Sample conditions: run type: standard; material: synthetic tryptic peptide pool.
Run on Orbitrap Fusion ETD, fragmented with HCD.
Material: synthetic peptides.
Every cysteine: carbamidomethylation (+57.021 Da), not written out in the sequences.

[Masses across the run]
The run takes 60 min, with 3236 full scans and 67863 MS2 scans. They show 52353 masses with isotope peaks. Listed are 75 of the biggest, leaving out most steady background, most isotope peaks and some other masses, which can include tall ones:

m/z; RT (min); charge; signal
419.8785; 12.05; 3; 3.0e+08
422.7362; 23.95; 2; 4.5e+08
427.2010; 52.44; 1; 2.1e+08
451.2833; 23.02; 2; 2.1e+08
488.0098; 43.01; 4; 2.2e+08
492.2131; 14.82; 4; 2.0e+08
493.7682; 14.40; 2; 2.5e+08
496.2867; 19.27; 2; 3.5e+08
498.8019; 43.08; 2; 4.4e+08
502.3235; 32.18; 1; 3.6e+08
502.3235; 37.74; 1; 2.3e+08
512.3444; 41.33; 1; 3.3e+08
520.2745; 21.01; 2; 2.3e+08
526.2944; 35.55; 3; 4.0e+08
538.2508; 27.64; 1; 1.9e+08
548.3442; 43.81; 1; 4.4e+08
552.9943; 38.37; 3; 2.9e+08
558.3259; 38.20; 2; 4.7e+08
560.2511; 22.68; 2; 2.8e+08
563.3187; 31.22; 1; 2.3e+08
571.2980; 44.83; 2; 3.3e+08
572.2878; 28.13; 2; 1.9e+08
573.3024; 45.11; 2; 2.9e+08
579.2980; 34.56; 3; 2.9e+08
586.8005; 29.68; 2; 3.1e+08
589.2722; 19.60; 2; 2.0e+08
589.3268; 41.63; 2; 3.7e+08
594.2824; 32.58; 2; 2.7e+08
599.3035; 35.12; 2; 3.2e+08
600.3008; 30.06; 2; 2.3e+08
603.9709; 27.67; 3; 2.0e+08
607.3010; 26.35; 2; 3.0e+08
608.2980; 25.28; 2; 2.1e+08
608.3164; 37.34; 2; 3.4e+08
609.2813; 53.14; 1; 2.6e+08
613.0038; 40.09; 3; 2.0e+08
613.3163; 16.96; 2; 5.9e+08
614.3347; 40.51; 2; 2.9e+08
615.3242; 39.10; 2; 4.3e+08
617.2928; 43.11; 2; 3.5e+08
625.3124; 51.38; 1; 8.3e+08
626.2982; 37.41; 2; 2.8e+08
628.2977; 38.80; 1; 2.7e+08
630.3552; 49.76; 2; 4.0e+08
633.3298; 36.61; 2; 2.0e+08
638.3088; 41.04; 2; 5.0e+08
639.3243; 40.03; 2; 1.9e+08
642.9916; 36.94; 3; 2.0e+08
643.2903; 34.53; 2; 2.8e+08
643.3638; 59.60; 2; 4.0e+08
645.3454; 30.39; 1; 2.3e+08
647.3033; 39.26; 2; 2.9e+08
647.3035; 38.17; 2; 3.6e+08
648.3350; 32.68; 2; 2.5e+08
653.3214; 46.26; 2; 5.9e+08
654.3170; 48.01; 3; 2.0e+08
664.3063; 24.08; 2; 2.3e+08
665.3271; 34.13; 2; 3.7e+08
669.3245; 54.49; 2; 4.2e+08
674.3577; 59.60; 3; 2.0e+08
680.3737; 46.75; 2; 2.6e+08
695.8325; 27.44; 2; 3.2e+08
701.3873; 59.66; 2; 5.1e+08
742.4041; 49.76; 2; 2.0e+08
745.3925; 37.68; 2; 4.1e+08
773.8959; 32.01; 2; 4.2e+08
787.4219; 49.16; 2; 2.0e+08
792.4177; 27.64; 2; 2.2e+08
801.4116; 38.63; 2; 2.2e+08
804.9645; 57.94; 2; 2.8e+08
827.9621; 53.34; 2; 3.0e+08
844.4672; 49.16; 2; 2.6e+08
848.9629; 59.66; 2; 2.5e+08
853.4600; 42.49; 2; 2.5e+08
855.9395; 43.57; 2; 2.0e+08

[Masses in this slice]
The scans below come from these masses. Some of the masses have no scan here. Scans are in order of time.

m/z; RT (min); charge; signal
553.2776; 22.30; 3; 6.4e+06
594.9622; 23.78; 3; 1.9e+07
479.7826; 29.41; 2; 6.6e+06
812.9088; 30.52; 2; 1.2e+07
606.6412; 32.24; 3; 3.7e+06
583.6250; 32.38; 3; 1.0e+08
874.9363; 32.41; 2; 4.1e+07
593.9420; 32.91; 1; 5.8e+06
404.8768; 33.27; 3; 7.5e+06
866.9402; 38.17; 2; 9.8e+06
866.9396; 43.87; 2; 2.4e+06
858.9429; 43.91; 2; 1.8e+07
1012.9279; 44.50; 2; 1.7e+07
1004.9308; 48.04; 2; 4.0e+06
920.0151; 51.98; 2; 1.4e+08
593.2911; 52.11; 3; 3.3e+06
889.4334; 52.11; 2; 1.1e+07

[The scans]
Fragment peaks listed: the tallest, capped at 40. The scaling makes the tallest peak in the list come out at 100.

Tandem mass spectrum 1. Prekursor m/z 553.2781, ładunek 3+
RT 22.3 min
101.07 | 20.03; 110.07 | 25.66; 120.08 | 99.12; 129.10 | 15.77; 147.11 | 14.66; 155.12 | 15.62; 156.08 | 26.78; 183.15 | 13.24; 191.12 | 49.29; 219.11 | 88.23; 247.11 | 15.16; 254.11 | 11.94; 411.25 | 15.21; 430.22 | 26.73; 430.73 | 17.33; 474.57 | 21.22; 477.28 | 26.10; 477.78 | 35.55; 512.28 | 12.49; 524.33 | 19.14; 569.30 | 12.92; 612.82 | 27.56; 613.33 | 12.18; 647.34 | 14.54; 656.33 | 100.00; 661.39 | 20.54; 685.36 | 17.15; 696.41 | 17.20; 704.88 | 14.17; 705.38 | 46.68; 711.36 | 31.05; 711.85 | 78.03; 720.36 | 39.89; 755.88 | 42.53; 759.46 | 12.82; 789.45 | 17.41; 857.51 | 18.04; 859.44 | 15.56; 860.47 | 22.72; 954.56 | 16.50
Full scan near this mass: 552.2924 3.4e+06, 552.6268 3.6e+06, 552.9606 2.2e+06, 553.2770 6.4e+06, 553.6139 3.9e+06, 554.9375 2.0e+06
Proposed peptide: FAQSSNYAQHLRVH
How sure: 0.99
Matched peaks: 656.33 y11^2+ | 120.08 imm. F | 219.11 b2 | 711.85 y12-NH3^2+ | 191.12 a2 | 755.88 y13^2+ | 720.36 y12^2+ | 711.36 y12-H2O^2+ | 612.82 y10^2+ | 156.08 y1 | 110.07 imm. H | 860.47 y7 | 661.39 y5 | 101.07 imm. Q | 524.33 y4 | 789.45 y6 | 411.25 y3 | 647.34 y11-H2O^2+ | 569.30 y9^2+ | 512.28 y8^2+ | 613.33 y10^2+ isotope

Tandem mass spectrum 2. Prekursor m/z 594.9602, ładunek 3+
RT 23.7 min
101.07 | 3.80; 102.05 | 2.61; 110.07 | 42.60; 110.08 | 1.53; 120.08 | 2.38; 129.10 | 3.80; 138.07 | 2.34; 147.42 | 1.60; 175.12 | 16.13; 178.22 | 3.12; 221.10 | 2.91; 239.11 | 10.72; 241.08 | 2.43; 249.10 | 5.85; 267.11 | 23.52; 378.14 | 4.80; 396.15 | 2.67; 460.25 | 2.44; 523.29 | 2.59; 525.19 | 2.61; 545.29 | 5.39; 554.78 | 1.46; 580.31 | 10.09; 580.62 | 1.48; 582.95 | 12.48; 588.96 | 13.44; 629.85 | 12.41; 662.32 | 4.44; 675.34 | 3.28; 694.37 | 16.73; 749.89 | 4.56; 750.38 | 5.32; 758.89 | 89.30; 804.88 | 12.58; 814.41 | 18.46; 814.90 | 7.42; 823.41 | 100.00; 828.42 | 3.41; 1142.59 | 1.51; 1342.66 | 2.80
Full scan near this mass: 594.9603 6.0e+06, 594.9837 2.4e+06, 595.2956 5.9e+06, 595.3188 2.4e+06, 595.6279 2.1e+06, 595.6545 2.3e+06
Proposed peptide: HEEEVNTLRSQLGDR
How sure: 0.99
Matched peaks: 823.41 y14^2+ | 758.89 y13^2+ | 110.07 imm. H | 267.11 b2 | 694.37 y12^2+ | 175.12 y1 | 588.96 parent-H2O^3+ | 804.88 b14^2+ | 629.85 y11^2+ | 239.11 a2 | 580.31 y10^2+ | 814.90 y14-NH3^2+ | 249.10 b2-H2O | 750.38 y13-NH3^2+ | 378.14 b3-H2O | 749.89 y13-H2O^2+ | 662.32 b11^2+ | 101.07 imm. Q | 675.34 y6 | 396.15 b3 | 102.05 imm. E | 525.19 b4 | 523.29 y9^2+ | 460.25 y4 | 1142.59 y10-NH3 | 554.78 b9^2+

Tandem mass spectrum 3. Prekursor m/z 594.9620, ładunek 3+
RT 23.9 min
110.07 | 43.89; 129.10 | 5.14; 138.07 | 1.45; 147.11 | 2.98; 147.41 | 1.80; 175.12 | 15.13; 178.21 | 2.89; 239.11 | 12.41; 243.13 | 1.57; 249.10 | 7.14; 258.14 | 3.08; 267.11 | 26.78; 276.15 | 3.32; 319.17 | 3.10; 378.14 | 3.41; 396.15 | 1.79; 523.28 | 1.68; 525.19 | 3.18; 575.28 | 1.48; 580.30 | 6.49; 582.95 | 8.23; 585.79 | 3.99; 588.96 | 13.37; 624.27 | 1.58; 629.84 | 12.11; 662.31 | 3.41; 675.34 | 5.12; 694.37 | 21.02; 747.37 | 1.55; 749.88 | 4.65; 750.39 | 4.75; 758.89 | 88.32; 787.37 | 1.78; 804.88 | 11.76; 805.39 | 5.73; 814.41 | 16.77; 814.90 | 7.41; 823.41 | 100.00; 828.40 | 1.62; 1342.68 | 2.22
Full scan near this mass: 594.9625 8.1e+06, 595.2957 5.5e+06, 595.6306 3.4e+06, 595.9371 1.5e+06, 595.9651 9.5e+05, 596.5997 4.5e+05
The same precursor as scan 2 and at about the same time. Shared peaks include scan 2's b14^2+, y1, y6, y9^2+, y11^2+, y12^2+, y13^2+ and y14^2+.
Proposed peptide: HEEEVNTLRSQLGDR
How sure: 0.99
Matched peaks: 823.41 y14^2+ | 758.89 y13^2+ | 110.07 imm. H | 267.11 b2 | 694.37 y12^2+ | 814.41 y7-NH3 | 175.12 y1 | 588.96 parent-H2O^3+ | 239.11 a2 | 629.84 y11^2+ | 804.88 b14^2+ | 814.90 y14-NH3^2+ | 249.10 b2-H2O | 805.39 b14^2+ isotope | 675.34 y6 | 750.39 y13-H2O^2+ isotope | 749.88 y13-H2O^2+ | 378.14 b3-H2O | 662.31 b11^2+ | 525.19 b4 | 396.15 b3 | 523.28 y9^2+ | 624.27 b5 | 747.37 b13^2+

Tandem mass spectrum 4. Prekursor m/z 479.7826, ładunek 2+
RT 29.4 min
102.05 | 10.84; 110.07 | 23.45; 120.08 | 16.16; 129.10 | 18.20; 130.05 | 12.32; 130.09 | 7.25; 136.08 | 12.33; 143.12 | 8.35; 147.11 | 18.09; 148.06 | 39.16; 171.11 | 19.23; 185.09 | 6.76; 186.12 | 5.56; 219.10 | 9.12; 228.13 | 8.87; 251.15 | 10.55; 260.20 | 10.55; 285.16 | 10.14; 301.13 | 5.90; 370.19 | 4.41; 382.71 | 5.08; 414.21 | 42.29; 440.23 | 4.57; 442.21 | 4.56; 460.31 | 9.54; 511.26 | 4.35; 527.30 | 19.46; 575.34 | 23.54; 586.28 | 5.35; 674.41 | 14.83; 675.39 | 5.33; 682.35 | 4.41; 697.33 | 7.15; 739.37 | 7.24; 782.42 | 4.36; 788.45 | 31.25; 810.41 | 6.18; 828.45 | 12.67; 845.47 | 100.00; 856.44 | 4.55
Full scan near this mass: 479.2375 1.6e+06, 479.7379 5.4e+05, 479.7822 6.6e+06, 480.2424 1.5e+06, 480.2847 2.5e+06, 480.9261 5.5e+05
Proposed peptide: IGNVDTVLK
How sure: 0.99
Matched peaks: 845.47 y8 | 788.45 y7 | 575.34 y5 | 171.11 b2 | 129.10 y1-H2O | 147.11 y1 | 674.41 y6 | 828.45 y8-NH3 | 260.20 y2 | 285.16 b3 | 460.31 y4 | 143.12 a2 | 130.09 y1-NH3 | 682.35 b7-NH3

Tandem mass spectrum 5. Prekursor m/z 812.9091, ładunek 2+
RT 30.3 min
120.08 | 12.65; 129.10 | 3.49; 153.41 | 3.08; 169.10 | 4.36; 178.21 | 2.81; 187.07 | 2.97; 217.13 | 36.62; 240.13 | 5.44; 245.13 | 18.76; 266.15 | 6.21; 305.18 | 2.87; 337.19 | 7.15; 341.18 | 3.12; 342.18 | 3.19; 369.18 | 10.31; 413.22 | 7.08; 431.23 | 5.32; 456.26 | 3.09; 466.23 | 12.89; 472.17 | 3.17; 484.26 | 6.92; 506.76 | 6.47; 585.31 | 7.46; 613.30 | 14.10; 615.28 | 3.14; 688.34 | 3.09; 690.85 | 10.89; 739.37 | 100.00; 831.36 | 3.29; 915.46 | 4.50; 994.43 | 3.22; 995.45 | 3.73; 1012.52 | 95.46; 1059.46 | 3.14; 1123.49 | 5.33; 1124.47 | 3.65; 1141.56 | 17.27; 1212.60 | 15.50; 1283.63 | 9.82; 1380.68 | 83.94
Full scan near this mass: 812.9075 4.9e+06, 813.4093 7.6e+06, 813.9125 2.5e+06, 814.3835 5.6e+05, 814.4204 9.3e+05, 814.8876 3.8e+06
Proposed peptide: FPPAAEPGGLQEQAGR
How sure: 0.99
Matched peaks: 739.37 y15^2+ | 1012.52 y10 | 1380.68 y14 | 217.13 a2 | 245.13 b2 | 1141.56 y11 | 1212.60 y12 | 613.30 b6 | 466.23 internal-PPAAE | 120.08 imm. F | 690.85 y14^2+ | 369.18 internal-PAAE | 1283.63 y13 | 585.31 a6 | 337.19 internal-PPAA | 413.22 b4 | 484.26 b5 | 506.76 y10^2+ | 266.15 internal-PPA | 240.13 internal-PAA | 431.23 y4 | 915.46 y9 | 169.10 internal-PA | 342.18 b3 | 456.26 a5 | 688.34 y6

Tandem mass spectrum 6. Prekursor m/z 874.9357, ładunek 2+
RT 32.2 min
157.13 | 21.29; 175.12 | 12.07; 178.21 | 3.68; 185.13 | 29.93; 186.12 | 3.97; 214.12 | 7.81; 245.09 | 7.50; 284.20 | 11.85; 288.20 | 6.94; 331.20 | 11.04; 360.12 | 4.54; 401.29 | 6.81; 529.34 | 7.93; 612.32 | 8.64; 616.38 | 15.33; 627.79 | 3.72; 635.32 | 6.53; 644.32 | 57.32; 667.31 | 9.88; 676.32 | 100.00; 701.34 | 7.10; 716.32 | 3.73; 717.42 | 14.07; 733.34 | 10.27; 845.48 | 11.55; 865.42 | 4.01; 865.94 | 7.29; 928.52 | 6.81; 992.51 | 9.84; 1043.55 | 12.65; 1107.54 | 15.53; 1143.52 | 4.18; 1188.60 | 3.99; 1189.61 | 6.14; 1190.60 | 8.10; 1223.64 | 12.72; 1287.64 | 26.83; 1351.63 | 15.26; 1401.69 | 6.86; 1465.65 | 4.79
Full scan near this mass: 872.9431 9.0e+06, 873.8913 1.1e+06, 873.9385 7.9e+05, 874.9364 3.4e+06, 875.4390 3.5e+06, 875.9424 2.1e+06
Proposed peptide: AIVNPM(+15.99)DM(+15.99)QTSGALLR
How sure: 0.99
Matched peaks: 676.32 y12^2+ | 644.32 y12-CH4SO^2+ | 185.13 b2 | 1287.64 y12-CH4SO | 157.13 a2 | 1107.54 y10 | 616.38 y6 | 1351.63 y12 | 717.42 y7 | 1043.55 y10-CH4SO | 175.12 y1 | 284.20 b3 | 845.48 y8 | 733.34 y13^2+ | 667.31 y12-H2O^2+ | 992.51 y9 | 529.34 y5 | 214.12 internal-VN | 245.09 internal-PM(+15.99) | 701.34 y13-CH4SO^2+ | 288.20 y2 | 1401.69 y13-CH4SO | 401.29 y3 | 928.52 y9-CH4SO | 360.12 internal-PM(+15.99)D | 186.12 internal-VN-CO | 627.79 y11^2+

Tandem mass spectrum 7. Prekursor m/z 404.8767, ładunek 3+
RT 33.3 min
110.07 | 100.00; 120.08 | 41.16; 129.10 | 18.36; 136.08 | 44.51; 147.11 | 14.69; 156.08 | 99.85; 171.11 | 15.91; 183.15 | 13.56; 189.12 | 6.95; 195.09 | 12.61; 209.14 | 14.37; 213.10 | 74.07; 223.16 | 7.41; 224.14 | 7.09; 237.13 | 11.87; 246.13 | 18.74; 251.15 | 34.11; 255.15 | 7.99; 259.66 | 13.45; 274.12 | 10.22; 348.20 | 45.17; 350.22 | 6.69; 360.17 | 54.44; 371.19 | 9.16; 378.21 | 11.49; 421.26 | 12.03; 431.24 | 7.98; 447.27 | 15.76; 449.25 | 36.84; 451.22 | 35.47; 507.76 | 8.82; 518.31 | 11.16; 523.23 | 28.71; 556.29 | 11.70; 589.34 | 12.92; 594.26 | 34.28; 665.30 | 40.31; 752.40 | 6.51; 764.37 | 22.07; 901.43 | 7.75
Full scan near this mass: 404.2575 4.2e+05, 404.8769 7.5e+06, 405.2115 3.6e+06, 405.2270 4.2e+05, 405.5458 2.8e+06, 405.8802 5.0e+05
Proposed peptide: TPLHVAAYFGH
How sure: 0.99
Matched peaks: 110.07 imm. H | 156.08 y1 | 213.10 y2 | 360.17 y3 | 348.20 internal-PLH | 136.08 imm. Y | 120.08 imm. F | 665.30 y6 | 449.25 b4 | 451.22 y8^2+ | 594.26 y5 | 251.15 internal-LH | 523.23 y4 | 764.37 y7 | 171.11 a2 | 447.27 internal-PLHV | 209.14 internal-HV-CO | 589.34 internal-PLHVAA | 195.09 y2-H2O | 421.26 a4 | 237.13 internal-HV | 556.29 y10^2+ | 518.31 internal-PLHVA | 371.19 y10^3+ | 507.76 y9^2+ | 431.24 b4-H2O | 901.43 y8 | 223.16 internal-LH-CO | 350.22 internal-LHV

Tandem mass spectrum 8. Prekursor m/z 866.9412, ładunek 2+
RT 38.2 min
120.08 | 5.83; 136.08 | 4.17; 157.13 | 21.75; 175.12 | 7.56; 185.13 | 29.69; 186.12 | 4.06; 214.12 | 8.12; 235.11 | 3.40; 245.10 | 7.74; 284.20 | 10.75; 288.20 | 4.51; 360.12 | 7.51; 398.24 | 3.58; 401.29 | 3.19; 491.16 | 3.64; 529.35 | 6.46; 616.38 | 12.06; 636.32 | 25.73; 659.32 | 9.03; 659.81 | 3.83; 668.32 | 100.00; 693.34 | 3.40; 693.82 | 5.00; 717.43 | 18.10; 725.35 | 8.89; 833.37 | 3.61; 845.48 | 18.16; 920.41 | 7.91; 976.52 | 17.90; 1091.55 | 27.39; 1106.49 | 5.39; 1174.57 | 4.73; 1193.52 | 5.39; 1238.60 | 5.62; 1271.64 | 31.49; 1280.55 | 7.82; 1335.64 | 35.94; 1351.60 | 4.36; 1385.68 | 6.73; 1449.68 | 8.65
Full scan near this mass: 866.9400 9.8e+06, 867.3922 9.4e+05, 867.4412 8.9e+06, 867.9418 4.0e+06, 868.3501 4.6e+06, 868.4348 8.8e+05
Relative to scan 6, this peptide measures about 15.99 Da lighter. Recurring here: scan 6's b3, y1, y2, y3, y5, y6, y7 and y8. Shifted by that mass, divided by the ion's charge: scan 6's y9 to 976.52, y10 to 1091.55, y12 to 1335.64, y12^2+ to 668.32, y13^2+ to 725.35.
Proposed peptide: AIVNPM(+15.99)DMQTSGALLR
How sure: 0.99
Matched peaks: 668.32 y12^2+ | 1335.64 y12 | 1271.64 y12-CH4SO | 185.13 b2 | 1091.55 y10 | 636.32 y12-CH4SO^2+ | 157.13 a2 | 845.48 y8 | 717.43 y7 | 976.52 y9 | 616.38 y6 | 284.20 b3 | 659.32 y12-H2O^2+ | 725.35 y13^2+ | 1449.68 y13 | 214.12 internal-VN | 245.10 internal-PM(+15.99) | 175.12 y1 | 360.12 internal-PM(+15.99)D | 1385.68 y13-CH4SO | 529.35 y5 | 1238.60 y11 | 1174.57 y11-CH4SO | 288.20 y2 | 186.12 internal-VN-CO | 659.81 y12-NH3^2+ | 491.16 internal-PM(+15.99)DM | 398.24 b4 | 693.34 y13-CH4SO^2+ | 401.29 y3

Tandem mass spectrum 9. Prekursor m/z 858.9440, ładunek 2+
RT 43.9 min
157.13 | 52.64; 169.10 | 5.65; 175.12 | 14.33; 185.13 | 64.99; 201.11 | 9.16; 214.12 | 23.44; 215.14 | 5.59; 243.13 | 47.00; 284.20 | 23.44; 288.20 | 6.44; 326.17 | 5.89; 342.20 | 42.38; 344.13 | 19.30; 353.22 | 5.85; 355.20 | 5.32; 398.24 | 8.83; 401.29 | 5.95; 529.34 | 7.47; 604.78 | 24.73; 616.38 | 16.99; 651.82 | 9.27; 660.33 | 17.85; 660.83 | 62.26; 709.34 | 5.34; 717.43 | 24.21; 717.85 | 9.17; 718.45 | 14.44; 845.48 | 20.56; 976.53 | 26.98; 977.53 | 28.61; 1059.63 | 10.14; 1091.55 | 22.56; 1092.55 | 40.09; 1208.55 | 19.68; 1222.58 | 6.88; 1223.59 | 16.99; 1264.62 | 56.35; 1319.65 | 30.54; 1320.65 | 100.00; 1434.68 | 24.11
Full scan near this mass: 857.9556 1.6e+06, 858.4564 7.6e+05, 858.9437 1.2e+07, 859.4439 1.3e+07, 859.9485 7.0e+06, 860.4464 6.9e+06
Against scan 8, this peptide measures about 15.99 Da lighter. The peaks in common include that scan's y2, y3, y5, y6, y7, y8, y9 and y10. Moved by the same mass, divided by the ion's charge: that scan's y11 to 1222.58, y12 to 1319.65, y12^2+ to 660.33.
Proposed peptide: AIVNPMDMQTSGALLR
How sure: 0.99
Matched peaks: 185.13 b2 | 157.13 a2 | 1319.65 y12 | 977.53 y9 isotope | 976.53 y9 | 717.43 y7 | 284.20 b3 | 1091.55 y10 | 845.48 y8 | 344.13 internal-PMD | 660.33 y12^2+ | 616.38 y6 | 175.12 y1 | 651.82 y12-NH3^2+ | 398.24 b4 | 529.34 y5 | 1222.58 y11 | 288.20 y2 | 401.29 y3

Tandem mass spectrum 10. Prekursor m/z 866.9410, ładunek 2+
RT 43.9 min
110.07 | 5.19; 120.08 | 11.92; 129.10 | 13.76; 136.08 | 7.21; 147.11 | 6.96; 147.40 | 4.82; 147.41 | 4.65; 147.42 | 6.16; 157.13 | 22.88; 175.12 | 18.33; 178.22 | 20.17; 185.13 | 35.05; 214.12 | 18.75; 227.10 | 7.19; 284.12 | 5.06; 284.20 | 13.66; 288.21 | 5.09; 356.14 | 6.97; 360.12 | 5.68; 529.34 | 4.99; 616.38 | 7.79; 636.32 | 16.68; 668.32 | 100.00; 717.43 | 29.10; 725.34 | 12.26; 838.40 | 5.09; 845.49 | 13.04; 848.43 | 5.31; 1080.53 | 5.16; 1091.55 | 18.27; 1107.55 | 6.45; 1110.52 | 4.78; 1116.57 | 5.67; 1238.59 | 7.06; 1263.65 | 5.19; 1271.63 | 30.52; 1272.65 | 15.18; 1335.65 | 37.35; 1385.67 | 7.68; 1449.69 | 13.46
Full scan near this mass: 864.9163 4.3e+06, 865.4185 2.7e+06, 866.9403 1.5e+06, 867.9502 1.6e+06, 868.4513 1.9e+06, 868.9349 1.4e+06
Same precursor as scan 8, but 6 min later. Shared peaks include that scan's y7, y8, y10, y11, y12, y12^2+, y13 and y13^2+.
Proposed peptide: AIVNPM(+15.99)DMQTSGALLR
How sure: 0.50
Close rivals: AIVNPMDM(+15.99)QTSGALLR (0.50)
The doubt is over which residue is modified.
Matched peaks under the best match: 668.32 y12^2+ | 1335.65 y12 | 185.13 b2 | 1271.63 y12-CH4SO | 717.43 y7 | 157.13 a2 | 214.12 internal-VN | 175.12 y1 | 1091.55 y10 | 636.32 y12-CH4SO^2+ | 284.20 b3 | 1449.69 y13 | 845.49 y8 | 725.34 y13^2+ | 616.38 y6 | 1385.67 y13-CH4SO | 1238.59 y11 | 360.12 internal-PM(+15.99)D | 288.21 y2 | 529.34 y5

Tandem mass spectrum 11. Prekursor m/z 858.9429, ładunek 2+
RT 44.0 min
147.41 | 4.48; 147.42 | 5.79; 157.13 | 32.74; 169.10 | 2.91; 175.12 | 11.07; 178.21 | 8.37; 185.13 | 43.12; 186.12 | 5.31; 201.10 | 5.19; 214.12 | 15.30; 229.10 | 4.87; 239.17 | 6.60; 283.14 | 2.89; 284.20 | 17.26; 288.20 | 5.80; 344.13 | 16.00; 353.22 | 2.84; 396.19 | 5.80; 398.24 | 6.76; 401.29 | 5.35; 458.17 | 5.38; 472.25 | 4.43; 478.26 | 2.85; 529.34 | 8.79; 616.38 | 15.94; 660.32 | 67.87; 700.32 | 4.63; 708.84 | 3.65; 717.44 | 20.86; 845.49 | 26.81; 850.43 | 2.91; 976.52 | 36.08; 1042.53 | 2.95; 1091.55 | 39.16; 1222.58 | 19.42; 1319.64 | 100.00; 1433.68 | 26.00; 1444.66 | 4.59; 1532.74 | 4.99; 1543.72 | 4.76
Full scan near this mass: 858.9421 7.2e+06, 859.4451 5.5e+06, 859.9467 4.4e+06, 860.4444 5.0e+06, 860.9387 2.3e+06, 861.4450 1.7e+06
The same precursor as scan 9 and at about the same time. Recurring here: scan 9's y5, y6, y8, y9, y10, y11, y12 and y12^2+.
Proposed peptide: AIVNPMDMQTSGALLR
How sure: 0.99
Matched peaks: 1319.64 y12 | 660.32 y12^2+ | 185.13 b2 | 1091.55 y10 | 976.52 y9 | 157.13 a2 | 845.49 y8 | 1433.68 y13 | 1222.58 y11 | 284.20 b3 | 344.13 internal-PMD | 616.38 y6 | 214.12 internal-VN | 175.12 y1 | 529.34 y5 | 398.24 b4 | 288.20 y2 | 458.17 internal-NPMD | 401.29 y3 | 186.12 internal-VN-CO | 201.10 internal-PM-CO | 229.10 internal-PM | 850.43 parent-NH3^2+ | 478.26 b5-NH3

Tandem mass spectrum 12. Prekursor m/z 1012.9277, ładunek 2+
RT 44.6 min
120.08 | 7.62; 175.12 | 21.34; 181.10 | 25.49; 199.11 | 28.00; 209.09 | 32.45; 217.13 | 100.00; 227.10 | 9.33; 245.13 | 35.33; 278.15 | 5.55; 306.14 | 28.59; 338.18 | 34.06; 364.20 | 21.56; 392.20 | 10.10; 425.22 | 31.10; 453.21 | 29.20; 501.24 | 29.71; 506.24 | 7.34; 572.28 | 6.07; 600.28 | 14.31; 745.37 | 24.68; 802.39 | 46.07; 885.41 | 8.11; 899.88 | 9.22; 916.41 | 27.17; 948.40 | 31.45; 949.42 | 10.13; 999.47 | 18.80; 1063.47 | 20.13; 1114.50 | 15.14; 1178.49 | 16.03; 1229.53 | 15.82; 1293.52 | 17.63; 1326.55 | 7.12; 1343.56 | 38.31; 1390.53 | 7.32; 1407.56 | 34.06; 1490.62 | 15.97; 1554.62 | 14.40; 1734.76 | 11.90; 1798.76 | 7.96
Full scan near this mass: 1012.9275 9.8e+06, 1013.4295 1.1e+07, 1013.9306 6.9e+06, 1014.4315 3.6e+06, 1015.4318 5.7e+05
Proposed peptide: EPPFFNDDNM(+15.99)GPFYYR
How sure: 0.99
Matched peaks: 217.13 internal-PF-CO | 802.39 y6 | 1343.56 y11-CH4SO | 245.13 internal-PF | 338.18 y2 | 1407.56 y11 | 209.09 b2-H2O | 948.40 y15^2+ | 501.24 y3 | 453.21 b4-H2O | 306.14 b3-H2O | 199.11 a2 | 916.41 y15-CH4SO^2+ | 745.37 y5 | 175.12 y1 | 1063.47 y8 | 999.47 y8-CH4SO | 1293.52 y10 | 1178.49 y9 | 1490.62 y12-CH4SO | 1229.53 y10-CH4SO | 1114.50 y9-CH4SO | 1554.62 y12 | 600.28 b5-H2O | 1734.76 y14-CH4SO | 949.42 y7 | 392.20 internal-PFF | 227.10 b2 | 899.88 y14^2+ | 885.41 y7-CH4SO | 1798.76 y14 | 120.08 imm. F | 506.24 internal-PFFN | 1390.53 y11-NH3

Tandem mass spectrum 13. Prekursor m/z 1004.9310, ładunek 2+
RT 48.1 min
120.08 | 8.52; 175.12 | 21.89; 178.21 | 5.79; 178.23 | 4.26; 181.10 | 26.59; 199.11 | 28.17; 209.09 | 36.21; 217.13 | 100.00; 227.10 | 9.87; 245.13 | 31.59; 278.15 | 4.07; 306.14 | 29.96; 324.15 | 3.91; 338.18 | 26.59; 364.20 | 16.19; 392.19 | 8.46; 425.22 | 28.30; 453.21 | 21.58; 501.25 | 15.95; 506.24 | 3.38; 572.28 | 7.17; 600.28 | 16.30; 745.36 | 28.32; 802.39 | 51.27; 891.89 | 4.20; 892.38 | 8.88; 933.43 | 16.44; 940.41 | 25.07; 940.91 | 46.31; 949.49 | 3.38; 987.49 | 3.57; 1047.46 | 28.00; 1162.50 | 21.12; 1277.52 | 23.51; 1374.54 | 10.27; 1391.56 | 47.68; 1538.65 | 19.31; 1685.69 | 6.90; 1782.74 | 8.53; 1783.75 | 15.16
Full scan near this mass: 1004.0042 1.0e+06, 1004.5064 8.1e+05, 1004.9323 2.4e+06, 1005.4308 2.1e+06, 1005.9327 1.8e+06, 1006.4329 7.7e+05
Against scan 12, the neutral mass is about 15.99 Da lighter. The peaks in common include that scan's b2, y1, y2, y3, y5 and y6. Moved by the same mass: that scan's y7 to 933.43, y8 to 1047.46, y9 to 1162.50, y10 to 1277.52, y11 to 1391.56.
Proposed peptide: EPPFFNDDNMGPFYYR
How sure: 0.99
Matched peaks: 217.13 internal-PF-CO | 802.39 y6 | 1391.56 y11 | 940.91 y15^2+ isotope | 209.09 b2-H2O | 245.13 internal-PF | 306.14 b3-H2O | 745.36 y5 | 199.11 a2 | 1047.46 y8 | 338.18 y2 | 940.41 y15^2+ | 1277.52 y10 | 175.12 y1 | 453.21 b4-H2O | 1162.50 y9 | 1538.65 y12 | 933.43 y7 | 600.28 b5-H2O | 501.25 y3 | 1783.75 y14 isotope | 1374.54 y11-NH3 | 227.10 b2 | 892.38 y14^2+ isotope | 1782.74 y14 | 120.08 imm. F | 392.19 internal-PFF | 1685.69 y13 | 891.89 y14^2+ | 324.15 b3 | 506.24 internal-PFFN

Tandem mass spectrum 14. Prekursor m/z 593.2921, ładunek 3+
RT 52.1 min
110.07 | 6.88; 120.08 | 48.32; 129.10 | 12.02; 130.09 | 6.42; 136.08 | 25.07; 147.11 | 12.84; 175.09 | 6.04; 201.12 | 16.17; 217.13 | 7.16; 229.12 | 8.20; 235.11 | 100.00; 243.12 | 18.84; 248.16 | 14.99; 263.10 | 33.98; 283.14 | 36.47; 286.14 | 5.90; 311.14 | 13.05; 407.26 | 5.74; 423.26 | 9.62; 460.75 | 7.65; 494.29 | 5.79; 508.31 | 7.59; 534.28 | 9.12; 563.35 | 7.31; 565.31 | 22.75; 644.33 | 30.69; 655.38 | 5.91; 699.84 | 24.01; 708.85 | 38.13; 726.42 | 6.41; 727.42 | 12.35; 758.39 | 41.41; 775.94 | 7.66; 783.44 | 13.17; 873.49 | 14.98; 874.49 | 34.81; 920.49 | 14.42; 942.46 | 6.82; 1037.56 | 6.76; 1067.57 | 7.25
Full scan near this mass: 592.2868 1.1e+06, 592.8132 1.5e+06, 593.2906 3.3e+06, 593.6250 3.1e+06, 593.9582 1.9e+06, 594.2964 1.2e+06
Proposed peptide: DFVEGYFHQFFLTK
How sure: 0.99
Matched peaks: 235.11 a2 | 120.08 imm. F | 758.39 y12^2+ | 708.85 y11^2+ | 283.14 internal-YF-CO | 263.10 b2 | 644.33 y10^2+ | 136.08 imm. Y | 699.84 y11-H2O^2+ | 201.12 internal-VE-CO | 248.16 y2 | 920.49 y7 | 783.44 y6 | 311.14 internal-YF | 147.11 y1 | 129.10 y1-H2O | 534.28 y8^2+ | 229.12 internal-VE | 460.75 y7^2+ | 508.31 y4 | 1067.57 y8 | 110.07 imm. H | 130.09 y1-NH3 | 655.38 y5 | 286.14 internal-VEG

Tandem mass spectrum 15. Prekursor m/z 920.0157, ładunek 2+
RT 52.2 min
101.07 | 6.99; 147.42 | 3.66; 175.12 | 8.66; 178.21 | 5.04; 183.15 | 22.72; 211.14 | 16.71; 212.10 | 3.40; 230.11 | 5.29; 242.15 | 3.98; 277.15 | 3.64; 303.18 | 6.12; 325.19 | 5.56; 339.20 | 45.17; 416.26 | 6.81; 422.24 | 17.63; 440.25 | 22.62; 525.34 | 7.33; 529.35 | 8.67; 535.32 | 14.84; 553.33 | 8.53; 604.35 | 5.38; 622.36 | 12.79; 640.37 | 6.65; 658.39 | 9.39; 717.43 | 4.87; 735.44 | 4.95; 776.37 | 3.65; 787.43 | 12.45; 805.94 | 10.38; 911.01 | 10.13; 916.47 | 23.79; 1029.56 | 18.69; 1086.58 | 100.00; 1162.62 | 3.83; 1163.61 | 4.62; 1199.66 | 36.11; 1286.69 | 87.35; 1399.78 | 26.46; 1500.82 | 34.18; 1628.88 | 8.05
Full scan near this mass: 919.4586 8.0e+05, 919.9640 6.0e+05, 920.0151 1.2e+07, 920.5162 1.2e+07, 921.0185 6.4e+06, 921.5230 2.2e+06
Proposed peptide: PLQTLSLGLEEELLQR
How sure: 0.99
Matched peaks: 1086.58 y9 | 1286.69 y11 | 339.20 b3 | 1199.66 y10 | 1500.82 y13 | 1399.78 y12 | 916.47 y7 | 183.15 a2 | 440.25 b4 | 1029.56 y8 | 422.24 b4-H2O | 211.14 b2 | 535.32 b5-H2O | 622.36 b6-H2O | 787.43 y6 | 805.94 y14-H2O^2+ | 911.01 parent-H2O^2+ | 658.39 y5 | 529.35 y4 | 175.12 y1 | 553.33 b5 | 1628.88 y14 | 525.34 a5 | 101.07 imm. Q | 416.26 y3 | 640.37 b6 | 303.18 y2 | 230.11 internal-QT | 735.44 b7-H2O | 242.15 internal-LQ | 212.10 internal-QT-H2O

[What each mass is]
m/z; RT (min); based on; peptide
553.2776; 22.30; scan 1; FAQSSNYAQHLRVH
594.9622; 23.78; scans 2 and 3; HEEEVNTLRSQLGDR
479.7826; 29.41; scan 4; IGNVDTVLK
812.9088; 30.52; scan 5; FPPAAEPGGLQEQAGR
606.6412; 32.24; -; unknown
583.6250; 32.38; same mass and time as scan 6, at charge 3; AIVNPM(+15.99)DM(+15.99)QTSGALLR
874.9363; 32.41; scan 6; AIVNPM(+15.99)DM(+15.99)QTSGALLR
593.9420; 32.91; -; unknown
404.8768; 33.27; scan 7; TPLHVAAYFGH
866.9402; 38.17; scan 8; AIVNPM(+15.99)DMQTSGALLR
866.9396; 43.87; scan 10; AIVNPM(+15.99)DMQTSGALLR (site uncertain)
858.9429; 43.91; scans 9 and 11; AIVNPMDMQTSGALLR
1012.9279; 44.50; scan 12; EPPFFNDDNM(+15.99)GPFYYR
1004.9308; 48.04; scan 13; EPPFFNDDNMGPFYYR
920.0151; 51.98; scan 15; PLQTLSLGLEEELLQR
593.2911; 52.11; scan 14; DFVEGYFHQFFLTK
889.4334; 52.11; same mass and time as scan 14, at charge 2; DFVEGYFHQFFLTK